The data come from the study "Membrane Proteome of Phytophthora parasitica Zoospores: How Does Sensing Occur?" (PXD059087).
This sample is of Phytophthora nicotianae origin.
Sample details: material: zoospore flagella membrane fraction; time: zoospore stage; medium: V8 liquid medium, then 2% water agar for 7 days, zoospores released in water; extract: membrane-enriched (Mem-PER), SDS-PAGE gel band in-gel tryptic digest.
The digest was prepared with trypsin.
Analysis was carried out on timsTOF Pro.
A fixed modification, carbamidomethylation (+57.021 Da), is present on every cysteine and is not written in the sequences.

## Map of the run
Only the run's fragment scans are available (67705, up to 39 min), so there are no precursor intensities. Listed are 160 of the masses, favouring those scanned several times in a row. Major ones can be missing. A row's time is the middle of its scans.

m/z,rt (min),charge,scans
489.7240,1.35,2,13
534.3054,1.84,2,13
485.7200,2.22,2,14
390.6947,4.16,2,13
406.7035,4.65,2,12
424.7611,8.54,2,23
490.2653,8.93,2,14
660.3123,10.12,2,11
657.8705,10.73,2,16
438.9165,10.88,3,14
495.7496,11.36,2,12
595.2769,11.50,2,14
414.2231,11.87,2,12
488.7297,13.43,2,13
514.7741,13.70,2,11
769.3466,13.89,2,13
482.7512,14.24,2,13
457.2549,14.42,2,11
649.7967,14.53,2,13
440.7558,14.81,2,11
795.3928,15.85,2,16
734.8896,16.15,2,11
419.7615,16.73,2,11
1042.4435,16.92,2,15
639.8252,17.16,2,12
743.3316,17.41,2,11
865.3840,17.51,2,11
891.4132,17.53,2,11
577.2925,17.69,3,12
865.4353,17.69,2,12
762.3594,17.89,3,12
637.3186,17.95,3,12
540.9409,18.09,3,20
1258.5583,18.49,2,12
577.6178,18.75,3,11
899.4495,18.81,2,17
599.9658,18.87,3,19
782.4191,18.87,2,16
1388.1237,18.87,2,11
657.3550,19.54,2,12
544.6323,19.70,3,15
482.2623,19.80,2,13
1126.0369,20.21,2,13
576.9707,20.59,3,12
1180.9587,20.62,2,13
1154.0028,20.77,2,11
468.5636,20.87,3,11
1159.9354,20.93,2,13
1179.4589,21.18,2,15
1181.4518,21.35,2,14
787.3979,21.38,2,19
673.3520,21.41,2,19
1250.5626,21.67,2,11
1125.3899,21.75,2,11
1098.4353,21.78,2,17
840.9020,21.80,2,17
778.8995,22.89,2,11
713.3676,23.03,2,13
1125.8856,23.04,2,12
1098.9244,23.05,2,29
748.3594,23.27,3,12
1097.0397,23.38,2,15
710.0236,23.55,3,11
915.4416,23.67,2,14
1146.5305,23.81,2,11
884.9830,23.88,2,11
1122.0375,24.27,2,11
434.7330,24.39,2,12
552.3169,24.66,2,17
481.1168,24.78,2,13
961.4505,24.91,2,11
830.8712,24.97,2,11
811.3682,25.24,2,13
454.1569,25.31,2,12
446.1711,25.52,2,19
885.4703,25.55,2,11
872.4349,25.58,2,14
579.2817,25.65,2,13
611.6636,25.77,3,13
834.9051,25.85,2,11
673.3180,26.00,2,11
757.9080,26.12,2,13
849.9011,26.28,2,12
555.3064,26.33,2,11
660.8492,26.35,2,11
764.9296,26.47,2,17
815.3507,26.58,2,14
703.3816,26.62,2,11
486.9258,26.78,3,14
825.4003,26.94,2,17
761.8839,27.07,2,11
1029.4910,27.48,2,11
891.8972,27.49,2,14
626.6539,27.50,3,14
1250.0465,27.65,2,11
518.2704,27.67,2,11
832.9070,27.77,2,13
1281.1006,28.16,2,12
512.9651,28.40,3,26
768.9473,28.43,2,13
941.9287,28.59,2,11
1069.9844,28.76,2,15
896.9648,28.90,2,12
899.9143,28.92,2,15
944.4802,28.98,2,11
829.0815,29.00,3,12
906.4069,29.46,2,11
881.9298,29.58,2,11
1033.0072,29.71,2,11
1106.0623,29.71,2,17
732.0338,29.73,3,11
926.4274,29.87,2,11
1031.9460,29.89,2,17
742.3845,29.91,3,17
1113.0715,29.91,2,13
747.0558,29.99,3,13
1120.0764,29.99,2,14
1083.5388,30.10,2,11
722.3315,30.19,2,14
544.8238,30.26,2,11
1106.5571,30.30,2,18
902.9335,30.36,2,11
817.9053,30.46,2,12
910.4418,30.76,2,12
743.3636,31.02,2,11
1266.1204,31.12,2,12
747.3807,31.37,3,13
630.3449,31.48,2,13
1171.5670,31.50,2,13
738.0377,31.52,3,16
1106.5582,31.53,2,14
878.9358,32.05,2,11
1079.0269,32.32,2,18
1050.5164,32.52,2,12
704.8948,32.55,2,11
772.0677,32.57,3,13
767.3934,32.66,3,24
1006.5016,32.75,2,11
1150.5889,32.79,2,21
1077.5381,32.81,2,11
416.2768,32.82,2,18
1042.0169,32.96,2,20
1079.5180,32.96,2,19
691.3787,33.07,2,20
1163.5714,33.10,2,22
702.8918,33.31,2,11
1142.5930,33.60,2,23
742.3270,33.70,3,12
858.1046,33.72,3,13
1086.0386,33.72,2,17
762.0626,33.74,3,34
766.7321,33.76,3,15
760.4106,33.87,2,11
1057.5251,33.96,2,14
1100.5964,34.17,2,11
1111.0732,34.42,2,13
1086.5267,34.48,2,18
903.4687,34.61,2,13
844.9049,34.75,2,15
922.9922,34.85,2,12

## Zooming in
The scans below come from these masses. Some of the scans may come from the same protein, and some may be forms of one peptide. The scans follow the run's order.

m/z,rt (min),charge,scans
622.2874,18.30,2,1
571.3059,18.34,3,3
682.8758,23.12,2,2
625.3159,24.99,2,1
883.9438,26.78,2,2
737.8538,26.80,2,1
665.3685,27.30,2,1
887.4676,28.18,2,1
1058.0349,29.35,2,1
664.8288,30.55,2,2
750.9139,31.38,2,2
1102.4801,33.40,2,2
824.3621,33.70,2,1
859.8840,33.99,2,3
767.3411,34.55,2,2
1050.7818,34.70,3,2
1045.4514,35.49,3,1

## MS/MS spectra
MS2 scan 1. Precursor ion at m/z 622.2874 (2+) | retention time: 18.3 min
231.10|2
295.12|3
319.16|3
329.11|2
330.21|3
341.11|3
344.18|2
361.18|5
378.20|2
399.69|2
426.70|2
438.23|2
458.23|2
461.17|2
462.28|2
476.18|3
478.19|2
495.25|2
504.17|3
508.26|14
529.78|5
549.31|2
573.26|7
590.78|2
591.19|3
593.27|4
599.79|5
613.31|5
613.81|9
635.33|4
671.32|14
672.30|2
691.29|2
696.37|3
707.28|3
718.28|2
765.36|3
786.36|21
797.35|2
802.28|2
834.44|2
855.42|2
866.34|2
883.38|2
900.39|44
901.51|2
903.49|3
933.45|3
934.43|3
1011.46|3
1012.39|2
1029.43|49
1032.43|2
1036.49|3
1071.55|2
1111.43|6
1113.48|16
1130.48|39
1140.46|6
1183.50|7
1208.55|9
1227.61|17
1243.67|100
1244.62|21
Proposed peptide: LTENDYFGER [99%]
Peak identities:
m/z 361.18: y3
m/z 508.26: y4
m/z 671.32: y5
m/z 786.36: y6
m/z 900.39: y7
m/z 1029.43: y8
m/z 1130.48: y9
m/z 344.18: b3
m/z 458.23: b4
m/z 573.26: b5
m/z 883.38: b7
m/z 1012.39: y8-NH3

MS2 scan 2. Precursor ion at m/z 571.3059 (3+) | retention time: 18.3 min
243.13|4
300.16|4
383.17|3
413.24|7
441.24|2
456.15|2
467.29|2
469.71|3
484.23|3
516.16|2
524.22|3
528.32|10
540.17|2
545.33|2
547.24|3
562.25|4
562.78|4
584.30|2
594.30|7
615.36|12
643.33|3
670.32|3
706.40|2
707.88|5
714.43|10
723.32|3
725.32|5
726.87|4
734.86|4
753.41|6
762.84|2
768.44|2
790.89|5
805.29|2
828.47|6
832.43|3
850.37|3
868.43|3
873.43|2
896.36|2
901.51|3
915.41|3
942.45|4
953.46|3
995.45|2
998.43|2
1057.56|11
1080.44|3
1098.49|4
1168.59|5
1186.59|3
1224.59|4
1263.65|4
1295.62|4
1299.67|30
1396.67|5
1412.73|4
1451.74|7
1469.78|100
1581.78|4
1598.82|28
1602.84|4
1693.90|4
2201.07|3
Proposed peptide: unknown

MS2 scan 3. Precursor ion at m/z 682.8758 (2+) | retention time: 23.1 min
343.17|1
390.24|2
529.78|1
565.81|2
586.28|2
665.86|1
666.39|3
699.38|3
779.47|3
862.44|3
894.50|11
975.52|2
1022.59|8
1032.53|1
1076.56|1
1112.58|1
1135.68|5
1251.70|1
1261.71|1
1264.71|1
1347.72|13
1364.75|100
Proposed peptide: NDLKDLYITAAK [99%]
Peak identities:
m/z 390.24: y4
m/z 666.39: y6
m/z 779.47: y7
m/z 894.50: y8
m/z 1022.59: y9
m/z 1135.68: y10
m/z 343.17: b3
m/z 586.28: b5
m/z 699.38: b6
m/z 862.44: b7
m/z 975.52: b8
m/z 1076.56: b9
m/z 529.78: b9-H2O^2
m/z 1364.75: prec

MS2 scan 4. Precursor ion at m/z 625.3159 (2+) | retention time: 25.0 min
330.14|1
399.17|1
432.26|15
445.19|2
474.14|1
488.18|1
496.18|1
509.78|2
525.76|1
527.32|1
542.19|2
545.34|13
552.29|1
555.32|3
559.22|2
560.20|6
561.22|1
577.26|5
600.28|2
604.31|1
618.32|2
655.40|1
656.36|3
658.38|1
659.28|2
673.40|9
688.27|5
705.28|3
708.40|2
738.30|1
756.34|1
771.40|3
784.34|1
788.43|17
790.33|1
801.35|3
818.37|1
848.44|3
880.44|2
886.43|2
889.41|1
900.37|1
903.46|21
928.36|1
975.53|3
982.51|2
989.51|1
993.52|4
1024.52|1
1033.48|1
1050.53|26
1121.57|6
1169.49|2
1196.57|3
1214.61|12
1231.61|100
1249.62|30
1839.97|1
Proposed peptide: QAFDDQLGSLR [99%]
Peak identities:
m/z 432.26: y4
m/z 545.34: y5
m/z 673.40: y6
m/z 788.43: y7
m/z 903.46: y8
m/z 1050.53: y9
m/z 525.76: y9^2
m/z 1121.57: y10
m/z 705.28: b6
m/z 818.37: b7
m/z 656.36: y6-NH3
m/z 771.40: y7-NH3
m/z 886.43: y8-NH3
m/z 330.14: b3-NH3
m/z 559.22: b5-H2O
m/z 560.20: b5-NH3
m/z 688.27: b6-NH3
m/z 801.35: b7-NH3
m/z 1249.62: prec

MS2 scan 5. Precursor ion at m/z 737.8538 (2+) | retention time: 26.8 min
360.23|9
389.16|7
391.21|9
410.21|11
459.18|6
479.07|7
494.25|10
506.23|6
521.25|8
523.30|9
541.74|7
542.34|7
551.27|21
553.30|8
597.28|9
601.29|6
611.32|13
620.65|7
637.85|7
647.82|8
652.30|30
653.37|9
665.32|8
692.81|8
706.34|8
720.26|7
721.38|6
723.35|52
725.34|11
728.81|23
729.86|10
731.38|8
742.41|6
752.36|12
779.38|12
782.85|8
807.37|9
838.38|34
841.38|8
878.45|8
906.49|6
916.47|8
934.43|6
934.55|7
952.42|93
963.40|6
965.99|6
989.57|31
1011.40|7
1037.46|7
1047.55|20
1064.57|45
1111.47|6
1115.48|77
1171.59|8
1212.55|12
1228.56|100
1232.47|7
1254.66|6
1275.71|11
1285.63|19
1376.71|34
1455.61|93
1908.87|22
Proposed peptide: FVLYNDATGSMTR [99%]
Peak identities:
m/z 494.25: y4
m/z 551.27: y5
m/z 652.30: y6
m/z 723.35: y7
m/z 838.38: y8
m/z 952.42: y9
m/z 1115.48: y10
m/z 1228.56: y11
m/z 360.23: b3
m/z 752.36: b6
m/z 506.23: int(LYND)

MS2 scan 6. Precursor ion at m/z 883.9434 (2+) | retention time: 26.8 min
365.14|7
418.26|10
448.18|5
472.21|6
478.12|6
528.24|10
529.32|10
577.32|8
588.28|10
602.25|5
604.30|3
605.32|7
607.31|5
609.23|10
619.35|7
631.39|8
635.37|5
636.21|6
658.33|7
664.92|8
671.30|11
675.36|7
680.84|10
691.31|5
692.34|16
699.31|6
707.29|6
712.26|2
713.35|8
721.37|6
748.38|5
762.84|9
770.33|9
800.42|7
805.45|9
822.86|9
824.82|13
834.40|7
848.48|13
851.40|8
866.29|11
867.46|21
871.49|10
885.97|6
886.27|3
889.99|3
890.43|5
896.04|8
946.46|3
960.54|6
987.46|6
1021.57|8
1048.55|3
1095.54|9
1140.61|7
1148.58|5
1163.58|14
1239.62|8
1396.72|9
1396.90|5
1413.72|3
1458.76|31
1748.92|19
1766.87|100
Proposed peptide: none found

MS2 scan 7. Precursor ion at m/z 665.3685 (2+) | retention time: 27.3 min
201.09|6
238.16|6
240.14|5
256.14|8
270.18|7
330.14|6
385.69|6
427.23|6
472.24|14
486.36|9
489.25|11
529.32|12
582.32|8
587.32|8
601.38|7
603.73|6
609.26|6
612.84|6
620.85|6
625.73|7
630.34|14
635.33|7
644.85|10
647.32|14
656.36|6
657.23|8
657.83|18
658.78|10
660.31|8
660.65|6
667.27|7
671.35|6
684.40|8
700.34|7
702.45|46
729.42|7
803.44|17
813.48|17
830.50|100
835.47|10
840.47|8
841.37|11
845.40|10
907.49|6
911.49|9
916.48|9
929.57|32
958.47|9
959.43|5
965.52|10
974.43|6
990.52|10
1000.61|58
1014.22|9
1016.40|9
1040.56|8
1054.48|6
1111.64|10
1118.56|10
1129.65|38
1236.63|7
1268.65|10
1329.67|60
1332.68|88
Proposed peptide: AEEAVQTDILLK [99%]
Peak identities:
m/z 486.36: y4
m/z 601.38: y5
m/z 702.45: y6
m/z 830.50: y7
m/z 929.57: y8
m/z 1000.61: y9
m/z 1129.65: y10
m/z 201.09: b2
m/z 330.14: b3
m/z 813.48: y7-NH3
m/z 1111.64: y10-H2O
m/z 620.85: y11-H2O^2
m/z 656.36: prec-H2O^2

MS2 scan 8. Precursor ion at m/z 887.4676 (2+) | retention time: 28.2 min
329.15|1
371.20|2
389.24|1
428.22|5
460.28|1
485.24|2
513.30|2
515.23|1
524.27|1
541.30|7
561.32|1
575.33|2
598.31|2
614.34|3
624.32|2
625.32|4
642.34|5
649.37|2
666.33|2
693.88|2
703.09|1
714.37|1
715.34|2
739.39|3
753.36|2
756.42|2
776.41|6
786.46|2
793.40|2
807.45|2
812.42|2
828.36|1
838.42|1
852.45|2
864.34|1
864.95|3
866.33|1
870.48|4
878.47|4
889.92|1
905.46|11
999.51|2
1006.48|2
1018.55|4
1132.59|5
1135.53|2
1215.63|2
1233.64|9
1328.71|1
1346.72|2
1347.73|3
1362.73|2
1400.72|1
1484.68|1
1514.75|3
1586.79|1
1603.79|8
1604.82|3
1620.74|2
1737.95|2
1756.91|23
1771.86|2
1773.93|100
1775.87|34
Proposed peptide: VAQELTNLEQSTAEIK [99%]
Peak identities:
m/z 389.24: y3
m/z 460.28: y4
m/z 561.32: y5
m/z 776.41: y7
m/z 905.46: y8
m/z 1018.55: y9
m/z 1132.59: y10
m/z 1233.64: y11
m/z 1346.72: y12
m/z 541.30: b5
m/z 642.34: b6
m/z 1514.75: b14
m/z 1215.63: y11-H2O
m/z 1328.71: y12-H2O
m/z 1586.79: y14-NH3
m/z 793.40: y14-H2O^2
m/z 524.27: b5-NH3
m/z 625.32: b6-NH3
m/z 852.45: b8-NH3
m/z 878.47: prec-H2O^2
m/z 1773.93: prec
m/z 329.15: int(AQE)
m/z 1347.73: y12+i

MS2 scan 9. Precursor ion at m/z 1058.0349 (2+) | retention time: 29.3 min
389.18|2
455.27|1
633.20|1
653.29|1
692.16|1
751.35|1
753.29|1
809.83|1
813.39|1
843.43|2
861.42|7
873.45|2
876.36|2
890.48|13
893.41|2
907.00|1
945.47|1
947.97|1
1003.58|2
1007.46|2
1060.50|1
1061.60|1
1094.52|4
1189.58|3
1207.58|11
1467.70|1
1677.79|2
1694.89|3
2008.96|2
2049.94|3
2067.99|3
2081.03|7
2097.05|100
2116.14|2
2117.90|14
Proposed peptide: no reliable match

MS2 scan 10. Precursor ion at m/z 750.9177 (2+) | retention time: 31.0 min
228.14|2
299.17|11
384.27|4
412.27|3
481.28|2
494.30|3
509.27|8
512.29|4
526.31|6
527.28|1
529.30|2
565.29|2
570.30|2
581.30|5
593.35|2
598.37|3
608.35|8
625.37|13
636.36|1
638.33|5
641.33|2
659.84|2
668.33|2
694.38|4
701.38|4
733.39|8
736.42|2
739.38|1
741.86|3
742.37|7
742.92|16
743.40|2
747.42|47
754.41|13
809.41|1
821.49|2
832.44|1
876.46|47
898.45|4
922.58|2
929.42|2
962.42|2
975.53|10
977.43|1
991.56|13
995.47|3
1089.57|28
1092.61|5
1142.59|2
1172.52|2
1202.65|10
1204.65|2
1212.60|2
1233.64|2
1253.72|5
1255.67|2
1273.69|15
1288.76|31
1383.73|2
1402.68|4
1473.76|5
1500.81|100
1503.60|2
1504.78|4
Proposed peptide: VQALNVEPGSFALR [99%]
Peak identities:
m/z 593.35: y5
m/z 747.42: y7
m/z 876.46: y8
m/z 975.53: y9
m/z 1089.57: y10
m/z 1202.65: y11
m/z 1273.69: y12
m/z 701.38: y13^2
m/z 299.17: b3
m/z 526.31: b5
m/z 625.37: b6
m/z 754.41: b7
m/z 1142.59: b11
m/z 1255.67: y12-H2O
m/z 1383.73: y13-H2O
m/z 509.27: b5-NH3
m/z 608.35: b6-NH3

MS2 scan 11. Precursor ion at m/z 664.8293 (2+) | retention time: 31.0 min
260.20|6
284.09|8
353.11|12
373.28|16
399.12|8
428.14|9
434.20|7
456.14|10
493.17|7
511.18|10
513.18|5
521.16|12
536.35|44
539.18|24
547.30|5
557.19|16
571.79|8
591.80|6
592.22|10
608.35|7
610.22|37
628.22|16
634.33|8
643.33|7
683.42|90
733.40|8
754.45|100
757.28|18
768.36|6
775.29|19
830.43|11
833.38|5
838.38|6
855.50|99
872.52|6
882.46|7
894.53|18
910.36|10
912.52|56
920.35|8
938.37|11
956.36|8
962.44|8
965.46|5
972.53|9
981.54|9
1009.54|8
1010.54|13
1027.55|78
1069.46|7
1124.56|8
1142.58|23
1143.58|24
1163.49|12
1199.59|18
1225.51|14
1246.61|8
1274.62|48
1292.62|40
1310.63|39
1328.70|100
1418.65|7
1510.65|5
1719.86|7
Proposed peptide: EGDN[Deamidated]GTAFYIIK [99%]
Peak identities:
m/z 260.20: y2
m/z 373.28: y3
m/z 536.35: y4
m/z 683.42: y5
m/z 754.45: y6
m/z 855.50: y7
m/z 912.52: y8
m/z 1027.55: y9
m/z 1142.58: y10
m/z 571.79: y10^2
m/z 1199.59: y11
m/z 956.36: b9
m/z 1069.46: b10
m/z 1009.54: y9-H2O
m/z 1124.56: y10-H2O
m/z 591.80: y11-NH3^2
m/z 284.09: b3-H2O
m/z 399.12: b4-H2O
m/z 456.14: b5-H2O
m/z 557.19: b6-H2O
m/z 628.22: b7-H2O
m/z 775.29: b8-H2O
m/z 1143.58: y10+i

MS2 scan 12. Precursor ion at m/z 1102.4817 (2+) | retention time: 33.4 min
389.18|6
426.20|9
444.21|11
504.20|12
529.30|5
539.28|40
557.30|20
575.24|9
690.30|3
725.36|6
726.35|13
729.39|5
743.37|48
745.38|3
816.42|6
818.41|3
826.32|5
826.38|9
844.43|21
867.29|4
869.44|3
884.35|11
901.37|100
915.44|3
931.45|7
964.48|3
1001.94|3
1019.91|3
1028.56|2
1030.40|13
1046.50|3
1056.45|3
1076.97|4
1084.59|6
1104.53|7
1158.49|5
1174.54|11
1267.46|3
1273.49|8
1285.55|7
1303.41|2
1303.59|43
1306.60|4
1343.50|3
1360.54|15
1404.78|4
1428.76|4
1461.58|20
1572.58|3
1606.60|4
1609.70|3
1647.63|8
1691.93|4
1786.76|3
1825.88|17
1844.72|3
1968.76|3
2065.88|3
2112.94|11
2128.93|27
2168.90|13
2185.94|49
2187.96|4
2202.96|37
Proposed peptide: DNLTLWTSDQEPDNADANQG [99%]
Peak identities:
m/z 389.18: y4
m/z 504.20: y5
m/z 575.24: y6
m/z 901.37: y9
m/z 1030.40: y10
m/z 1273.49: y12
m/z 1360.54: y13
m/z 1461.58: y14
m/z 1647.63: y15
m/z 444.21: b4
m/z 557.30: b5
m/z 743.37: b6
m/z 844.43: b7
m/z 931.45: b8
m/z 1046.50: b9
m/z 1174.54: b10
m/z 1303.59: b11
m/z 2128.93: b19
m/z 884.35: y9-NH3
m/z 1343.50: y13-NH3
m/z 1844.72: y17-NH3
m/z 426.20: b4-H2O
m/z 539.28: b5-H2O
m/z 725.36: b6-H2O
m/z 726.35: b6-NH3
m/z 1285.55: b11-H2O
m/z 529.30: a5

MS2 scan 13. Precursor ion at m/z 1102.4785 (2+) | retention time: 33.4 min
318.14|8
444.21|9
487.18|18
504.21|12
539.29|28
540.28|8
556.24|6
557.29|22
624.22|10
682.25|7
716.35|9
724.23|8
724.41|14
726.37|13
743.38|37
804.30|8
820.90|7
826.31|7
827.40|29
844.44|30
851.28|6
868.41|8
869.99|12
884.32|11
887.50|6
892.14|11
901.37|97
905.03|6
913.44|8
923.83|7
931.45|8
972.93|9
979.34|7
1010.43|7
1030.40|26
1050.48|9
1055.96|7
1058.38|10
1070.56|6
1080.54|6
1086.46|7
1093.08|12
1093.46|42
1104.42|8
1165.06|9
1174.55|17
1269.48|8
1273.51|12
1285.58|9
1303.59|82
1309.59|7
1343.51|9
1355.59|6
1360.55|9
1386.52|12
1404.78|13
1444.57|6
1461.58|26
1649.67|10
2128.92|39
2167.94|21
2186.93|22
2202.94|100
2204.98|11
Same precursor as scan 12 and at about the same time. Shared peaks include scan 12's b11, b19, y5, y9, y10, y12, y13 and y14.
Proposed peptide: DNLTLWTSDQEPDNADANQG [99%]
Peak identities:
m/z 318.14: y3
m/z 504.21: y5
m/z 804.30: y8
m/z 901.37: y9
m/z 1030.40: y10
m/z 1273.51: y12
m/z 1360.55: y13
m/z 1461.58: y14
m/z 444.21: b4
m/z 557.29: b5
m/z 743.38: b6
m/z 931.45: b8
m/z 1174.55: b10
m/z 1303.59: b11
m/z 2128.92: b19
m/z 487.18: y5-NH3
m/z 884.32: y9-NH3
m/z 1343.51: y13-NH3
m/z 1444.57: y14-NH3
m/z 539.29: b5-H2O
m/z 827.40: b7-NH3
m/z 913.44: b8-H2O
m/z 1285.58: b11-H2O
m/z 1093.46: prec-H2O^2

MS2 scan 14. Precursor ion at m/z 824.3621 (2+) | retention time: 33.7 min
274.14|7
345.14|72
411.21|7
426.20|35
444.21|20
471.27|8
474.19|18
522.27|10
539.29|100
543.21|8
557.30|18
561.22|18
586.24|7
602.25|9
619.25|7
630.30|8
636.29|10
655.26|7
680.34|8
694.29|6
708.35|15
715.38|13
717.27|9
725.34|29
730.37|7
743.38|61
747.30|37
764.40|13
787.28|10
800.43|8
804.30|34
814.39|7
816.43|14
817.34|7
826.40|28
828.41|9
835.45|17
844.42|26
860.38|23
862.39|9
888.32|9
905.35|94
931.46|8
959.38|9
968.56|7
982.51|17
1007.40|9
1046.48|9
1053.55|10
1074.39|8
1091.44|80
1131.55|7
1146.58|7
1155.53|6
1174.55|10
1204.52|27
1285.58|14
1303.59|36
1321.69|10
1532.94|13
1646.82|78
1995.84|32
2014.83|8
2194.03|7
Against scan 13, the neutral mass is about 556.23 Da lighter. The peaks in common include that scan's b4, b5, b6, b8, b10 and b11. Moved by the same mass: that scan's y9 to 345.14 (y3 here), y12 to 717.27 (y6 here), y13 to 804.30 (y7 here), y14 to 905.35 (y8 here).
Proposed peptide: DNLTLWTSDQEPDN [99%]
Peak identities:
m/z 345.14: y3
m/z 474.19: y4
m/z 602.25: y5
m/z 717.27: y6
m/z 804.30: y7
m/z 905.35: y8
m/z 1091.44: y9
m/z 1204.52: y10
m/z 444.21: b4
m/z 557.30: b5
m/z 743.38: b6
m/z 844.42: b7
m/z 931.46: b8
m/z 1046.48: b9
m/z 1174.55: b10
m/z 1303.59: b11
m/z 787.28: y7-NH3
m/z 888.32: y8-NH3
m/z 1074.39: y9-NH3
m/z 426.20: b4-H2O
m/z 539.29: b5-H2O
m/z 1285.58: b11-H2O
m/z 715.38: a6
m/z 816.43: a7

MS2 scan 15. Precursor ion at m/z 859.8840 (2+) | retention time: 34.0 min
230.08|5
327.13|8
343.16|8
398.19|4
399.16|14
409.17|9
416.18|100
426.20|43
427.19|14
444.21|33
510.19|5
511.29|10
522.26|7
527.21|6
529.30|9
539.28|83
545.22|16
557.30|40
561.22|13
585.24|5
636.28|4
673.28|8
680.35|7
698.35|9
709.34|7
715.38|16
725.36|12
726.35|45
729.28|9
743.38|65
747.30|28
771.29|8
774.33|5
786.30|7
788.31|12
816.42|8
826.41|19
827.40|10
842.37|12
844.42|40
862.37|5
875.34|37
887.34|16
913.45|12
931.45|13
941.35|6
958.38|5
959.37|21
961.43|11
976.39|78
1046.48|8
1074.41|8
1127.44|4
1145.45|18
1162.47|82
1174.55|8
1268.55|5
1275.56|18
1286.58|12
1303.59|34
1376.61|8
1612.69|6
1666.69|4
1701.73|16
Relative to scan 14, the neutral mass is about 71.04 Da heavier. The peaks in common include that scan's b4, b5, b6, b7, b8, b9, b10 and b11. Shifted by that mass: scan 14's y3 to 416.18 (y4 here), y4 to 545.22 (y5 here), y5 to 673.28 (y6 here), y6 to 788.31 (y7 here), y7 to 875.34 (y8 here).
Proposed peptide: DNLTLWTSDQEPDNA [99%]
Peak identities:
m/z 416.18: y4
m/z 545.22: y5
m/z 673.28: y6
m/z 788.31: y7
m/z 875.34: y8
m/z 976.39: y9
m/z 1162.47: y10
m/z 1275.56: y11
m/z 1376.61: y12
m/z 230.08: b2
m/z 343.16: b3
m/z 444.21: b4
m/z 557.30: b5
m/z 743.38: b6
m/z 844.42: b7
m/z 931.45: b8
m/z 1046.48: b9
m/z 1174.55: b10
m/z 1303.59: b11
m/z 399.16: y4-NH3
m/z 527.21: y5-H2O
m/z 771.29: y7-NH3
m/z 958.38: y9-H2O
m/z 959.37: y9-NH3
m/z 1145.45: y10-NH3
m/z 426.20: b4-H2O
m/z 539.28: b5-H2O
m/z 725.36: b6-H2O
m/z 726.35: b6-NH3
m/z 826.41: b7-H2O
m/z 827.40: b7-NH3
m/z 913.45: b8-H2O
m/z 1286.58: b11-NH3
m/z 1612.69: b14-NH3
m/z 529.30: a5
m/z 715.38: a6
m/z 327.13: int(PDN)

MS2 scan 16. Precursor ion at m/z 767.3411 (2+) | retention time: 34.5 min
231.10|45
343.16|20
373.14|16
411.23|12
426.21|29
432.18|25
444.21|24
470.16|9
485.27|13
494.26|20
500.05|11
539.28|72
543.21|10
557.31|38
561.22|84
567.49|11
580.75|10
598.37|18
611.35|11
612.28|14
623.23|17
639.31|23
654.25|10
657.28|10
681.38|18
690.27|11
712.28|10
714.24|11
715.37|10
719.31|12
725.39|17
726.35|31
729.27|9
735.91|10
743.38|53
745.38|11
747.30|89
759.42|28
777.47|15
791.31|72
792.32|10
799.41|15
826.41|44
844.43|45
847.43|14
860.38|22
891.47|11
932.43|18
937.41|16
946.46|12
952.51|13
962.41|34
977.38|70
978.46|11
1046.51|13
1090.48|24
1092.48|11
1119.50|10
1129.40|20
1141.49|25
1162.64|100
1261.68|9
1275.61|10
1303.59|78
Against scan 14, the neutral mass is about 114.04 Da lighter. Shared peaks include that scan's b4, b6, b7 and b11. Moved by the same mass: that scan's y3 to 231.10 (y2 here), y7 to 690.27 (y6 here), y8 to 791.31 (y7 here), y9 to 977.38 (y8 here), y10 to 1090.48 (y9 here).
Proposed peptide: DNLTLWTSDQEPD [99%]
Peak identities:
m/z 231.10: y2
m/z 690.27: y6
m/z 791.31: y7
m/z 977.38: y8
m/z 1090.48: y9
m/z 343.16: b3
m/z 444.21: b4
m/z 743.38: b6
m/z 844.43: b7
m/z 1303.59: b11
m/z 426.21: b4-H2O
m/z 539.28: b5-H2O
m/z 726.35: b6-NH3
m/z 826.41: b7-H2O
m/z 373.14: int(DQE)

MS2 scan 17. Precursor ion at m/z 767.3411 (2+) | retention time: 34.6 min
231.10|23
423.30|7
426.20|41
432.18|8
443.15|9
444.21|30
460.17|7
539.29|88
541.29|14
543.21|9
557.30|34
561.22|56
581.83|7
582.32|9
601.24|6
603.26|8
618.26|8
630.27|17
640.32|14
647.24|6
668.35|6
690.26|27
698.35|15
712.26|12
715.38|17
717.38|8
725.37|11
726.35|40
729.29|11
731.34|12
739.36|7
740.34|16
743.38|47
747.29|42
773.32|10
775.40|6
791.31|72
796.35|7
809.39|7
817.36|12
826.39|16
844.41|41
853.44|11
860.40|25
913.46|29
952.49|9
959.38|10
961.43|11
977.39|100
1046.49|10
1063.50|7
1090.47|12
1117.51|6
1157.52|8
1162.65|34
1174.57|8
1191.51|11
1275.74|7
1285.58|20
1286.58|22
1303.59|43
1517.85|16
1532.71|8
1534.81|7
Same precursor as scan 16 and at about the same time. Shared peaks include that scan's b6, b7, b11, y2, y6, y7, y8 and y9.
Proposed peptide: DNLTLWTSDQEPD [99%]
Peak identities:
m/z 231.10: y2
m/z 690.26: y6
m/z 791.31: y7
m/z 977.39: y8
m/z 1090.47: y9
m/z 1191.51: y10
m/z 444.21: b4
m/z 557.30: b5
m/z 743.38: b6
m/z 844.41: b7
m/z 1046.49: b9
m/z 1303.59: b11
m/z 959.38: y8-H2O
m/z 1286.58: y11-H2O
m/z 426.20: b4-H2O
m/z 539.29: b5-H2O
m/z 725.37: b6-H2O
m/z 726.35: b6-NH3
m/z 1157.52: b10-NH3
m/z 1285.58: b11-H2O
m/z 432.18: int(TSDQ)
m/z 460.17: int(SDQE)

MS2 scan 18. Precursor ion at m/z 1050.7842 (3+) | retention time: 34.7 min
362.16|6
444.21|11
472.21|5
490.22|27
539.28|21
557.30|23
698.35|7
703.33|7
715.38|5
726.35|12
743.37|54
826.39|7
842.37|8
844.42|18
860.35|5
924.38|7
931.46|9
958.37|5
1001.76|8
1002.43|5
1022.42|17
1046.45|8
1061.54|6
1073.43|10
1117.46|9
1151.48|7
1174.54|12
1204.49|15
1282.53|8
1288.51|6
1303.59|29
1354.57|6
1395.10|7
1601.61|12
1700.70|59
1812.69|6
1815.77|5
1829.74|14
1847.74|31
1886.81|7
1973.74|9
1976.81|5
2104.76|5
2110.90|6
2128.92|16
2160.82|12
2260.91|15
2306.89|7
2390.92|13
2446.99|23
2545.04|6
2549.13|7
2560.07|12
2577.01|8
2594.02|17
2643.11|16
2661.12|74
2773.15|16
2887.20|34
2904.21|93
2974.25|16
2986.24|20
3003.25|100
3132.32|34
Compared with scan 12, this peptide measures about 946.38 Da heavier. Recurring here: scan 12's b4, b5, b6, b7, b8, b10, b11 and b19. Moved by the same mass: scan 12's y9 to 1847.74 (y17 here), y10 to 1976.81 (y18 here), y13 to 2306.89 (y21 here), y15 to 2594.02 (y23 here).
Proposed peptide: DNLTLWTSDQEPDNADANQGDM[Oxidation]NVQDVE [99%]
Peak identities:
m/z 362.16: y3
m/z 490.22: y4
m/z 703.33: y6
m/z 1022.42: y9
m/z 1847.74: y17
m/z 1976.81: y18
m/z 2306.89: y21
m/z 2594.02: y23
m/z 444.21: b4
m/z 557.30: b5
m/z 743.37: b6
m/z 844.42: b7
m/z 931.46: b8
m/z 1174.54: b10
m/z 1303.59: b11
m/z 1815.77: b16
m/z 1886.81: b17
m/z 2128.92: b19
m/z 2661.12: b24
m/z 2904.21: b26
m/z 3003.25: b27
m/z 472.21: y4-H2O
m/z 1829.74: y17-H2O
m/z 2390.92: y22-NH3
m/z 2577.01: y23-NH3
m/z 539.28: b5-H2O
m/z 726.35: b6-NH3
m/z 2110.90: b19-H2O
m/z 2545.04: b23-NH3
m/z 2643.11: b24-H2O
m/z 2887.20: b26-NH3
m/z 2986.24: b27-NH3
m/z 715.38: a6

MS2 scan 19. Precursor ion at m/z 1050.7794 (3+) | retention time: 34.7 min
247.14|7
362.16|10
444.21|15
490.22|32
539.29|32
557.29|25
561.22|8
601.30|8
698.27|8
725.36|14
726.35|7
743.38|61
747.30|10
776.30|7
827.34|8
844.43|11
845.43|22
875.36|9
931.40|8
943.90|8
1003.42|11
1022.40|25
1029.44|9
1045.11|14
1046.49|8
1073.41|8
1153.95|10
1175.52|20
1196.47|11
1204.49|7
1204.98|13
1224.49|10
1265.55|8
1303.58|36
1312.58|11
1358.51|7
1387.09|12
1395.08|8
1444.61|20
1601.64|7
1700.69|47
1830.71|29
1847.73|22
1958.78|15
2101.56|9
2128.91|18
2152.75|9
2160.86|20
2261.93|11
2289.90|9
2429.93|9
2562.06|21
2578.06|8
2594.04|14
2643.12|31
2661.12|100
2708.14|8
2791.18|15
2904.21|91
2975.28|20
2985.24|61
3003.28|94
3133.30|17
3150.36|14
The same precursor as scan 18 and at about the same time. The peaks in common include that scan's b24, b26, b27, y3, y4, y9, y17 and y23.
Proposed peptide: DNLTLWTSDQEPDNADANQGDM[Oxidation]NVQDVE [90%]
Peak identities:
m/z 362.16: y3
m/z 490.22: y4
m/z 1022.40: y9
m/z 1847.73: y17
m/z 2594.04: y23
m/z 444.21: b4
m/z 557.29: b5
m/z 743.38: b6
m/z 844.43: b7
m/z 1046.49: b9
m/z 1303.58: b11
m/z 2128.91: b19
m/z 2562.06: b23
m/z 2661.12: b24
m/z 2904.21: b26
m/z 3003.28: b27
m/z 1830.71: y17-NH3
m/z 1958.78: y18-H2O
m/z 2289.90: y21-NH3
m/z 2791.18: y25-NH3
m/z 539.29: b5-H2O
m/z 725.36: b6-H2O
m/z 726.35: b6-NH3
m/z 1029.44: b9-NH3
m/z 2643.12: b24-H2O
m/z 2985.24: b27-H2O
m/z 2975.28: a27
m/z 1045.11: prec-NH3^3

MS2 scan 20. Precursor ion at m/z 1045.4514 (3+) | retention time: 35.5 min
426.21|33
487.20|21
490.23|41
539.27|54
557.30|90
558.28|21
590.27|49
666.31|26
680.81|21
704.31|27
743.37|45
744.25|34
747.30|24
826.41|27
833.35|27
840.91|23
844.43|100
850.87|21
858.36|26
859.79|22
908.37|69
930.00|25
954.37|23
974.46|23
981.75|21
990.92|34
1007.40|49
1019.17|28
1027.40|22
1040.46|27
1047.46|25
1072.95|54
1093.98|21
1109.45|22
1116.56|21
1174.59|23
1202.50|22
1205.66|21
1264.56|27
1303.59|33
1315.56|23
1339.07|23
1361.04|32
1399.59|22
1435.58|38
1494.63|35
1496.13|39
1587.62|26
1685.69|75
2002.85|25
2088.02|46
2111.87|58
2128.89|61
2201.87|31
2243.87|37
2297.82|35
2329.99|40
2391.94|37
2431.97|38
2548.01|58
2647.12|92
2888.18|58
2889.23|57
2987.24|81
Compared with scan 19, the neutral mass is about 15.98 Da lighter. The peaks in common include that scan's b5, b6, b7, b11 and b19. Shifted by that mass: scan 19's b26 to 2888.18.
Proposed peptide: DNLTLWTSDQEPDNADANQGDMNVQDVE [90%]
Peak identities:
m/z 2391.94: y22
m/z 557.30: b5
m/z 743.37: b6
m/z 844.43: b7
m/z 1303.59: b11
m/z 2128.89: b19
m/z 2431.97: b22
m/z 2888.18: b26
m/z 2987.24: b27
m/z 539.27: b5-H2O
m/z 826.41: b7-H2O
m/z 2111.87: b19-NH3

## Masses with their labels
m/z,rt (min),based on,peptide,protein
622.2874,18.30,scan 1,LTENDYFGER,cGMP-dependent protein kinase (W2KDE0)
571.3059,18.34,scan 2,no label,-
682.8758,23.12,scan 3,NDLKDLYITAAK,40S ribosomal protein S7 (W2G5W2)
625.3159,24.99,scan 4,QAFDDQLGSLR,cGMP-dependent protein kinase (W2KDE0)
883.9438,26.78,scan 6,no label,-
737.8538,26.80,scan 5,FVLYNDATGSMTR,MYG1 protein (W2MLW5)
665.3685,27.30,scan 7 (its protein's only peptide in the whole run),AEEAVQTDILLK,Actin-related protein 2 (W2KRM5) (rests on one peptide)
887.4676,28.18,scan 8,VAQELTNLEQSTAEIK,40S ribosomal protein S7 (W2G5W2)
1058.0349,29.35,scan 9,no label,-
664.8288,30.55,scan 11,EGDN[Deamidated]GTAFYIIK,cGMP-dependent protein kinase (W2KDE0)
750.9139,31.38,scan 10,VQALNVEPGSFALR,MYG1 protein (W2MLW5)
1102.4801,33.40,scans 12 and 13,DNLTLWTSDQEPDNADANQG,14-3-3 protein (W2MRI8)
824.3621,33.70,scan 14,DNLTLWTSDQEPDN,14-3-3 protein (W2MRI8)
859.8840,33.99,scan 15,DNLTLWTSDQEPDNA,14-3-3 protein (W2MRI8)
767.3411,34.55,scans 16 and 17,DNLTLWTSDQEPD,14-3-3 protein (W2MRI8)
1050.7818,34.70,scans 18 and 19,DNLTLWTSDQEPDNADANQGDM[Oxidation]NVQDVE,14-3-3 protein (W2MRI8)
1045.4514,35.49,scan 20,DNLTLWTSDQEPDNADANQGDMNVQDVE,14-3-3 protein (W2MRI8)

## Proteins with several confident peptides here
- Scans 1, 4 and 11: 3 peptides of cGMP-dependent protein kinase (L917_16869, W2KDE0). These scans cover residues 260-269, 295-305 and 352-363 of its 779 residues.
- Scans 3 and 8: 2 peptides of 40S ribosomal protein S7 (AM587_10006718, W2G5W2). These scans cover residues 20-47 of its 190 residues.
- Scans 5 and 10: 2 peptides of MYG1 protein (L914_16082, W2MLW5). These scans cover residues 281-307 of its 365 residues.
- Scans 12, 13, 14, 15, 16, 17, 18, 19 and 20: 5 peptides of 14-3-3 protein (AM587_10008175, W2MRI8). These scans cover residues 222-249 of its 249 residues.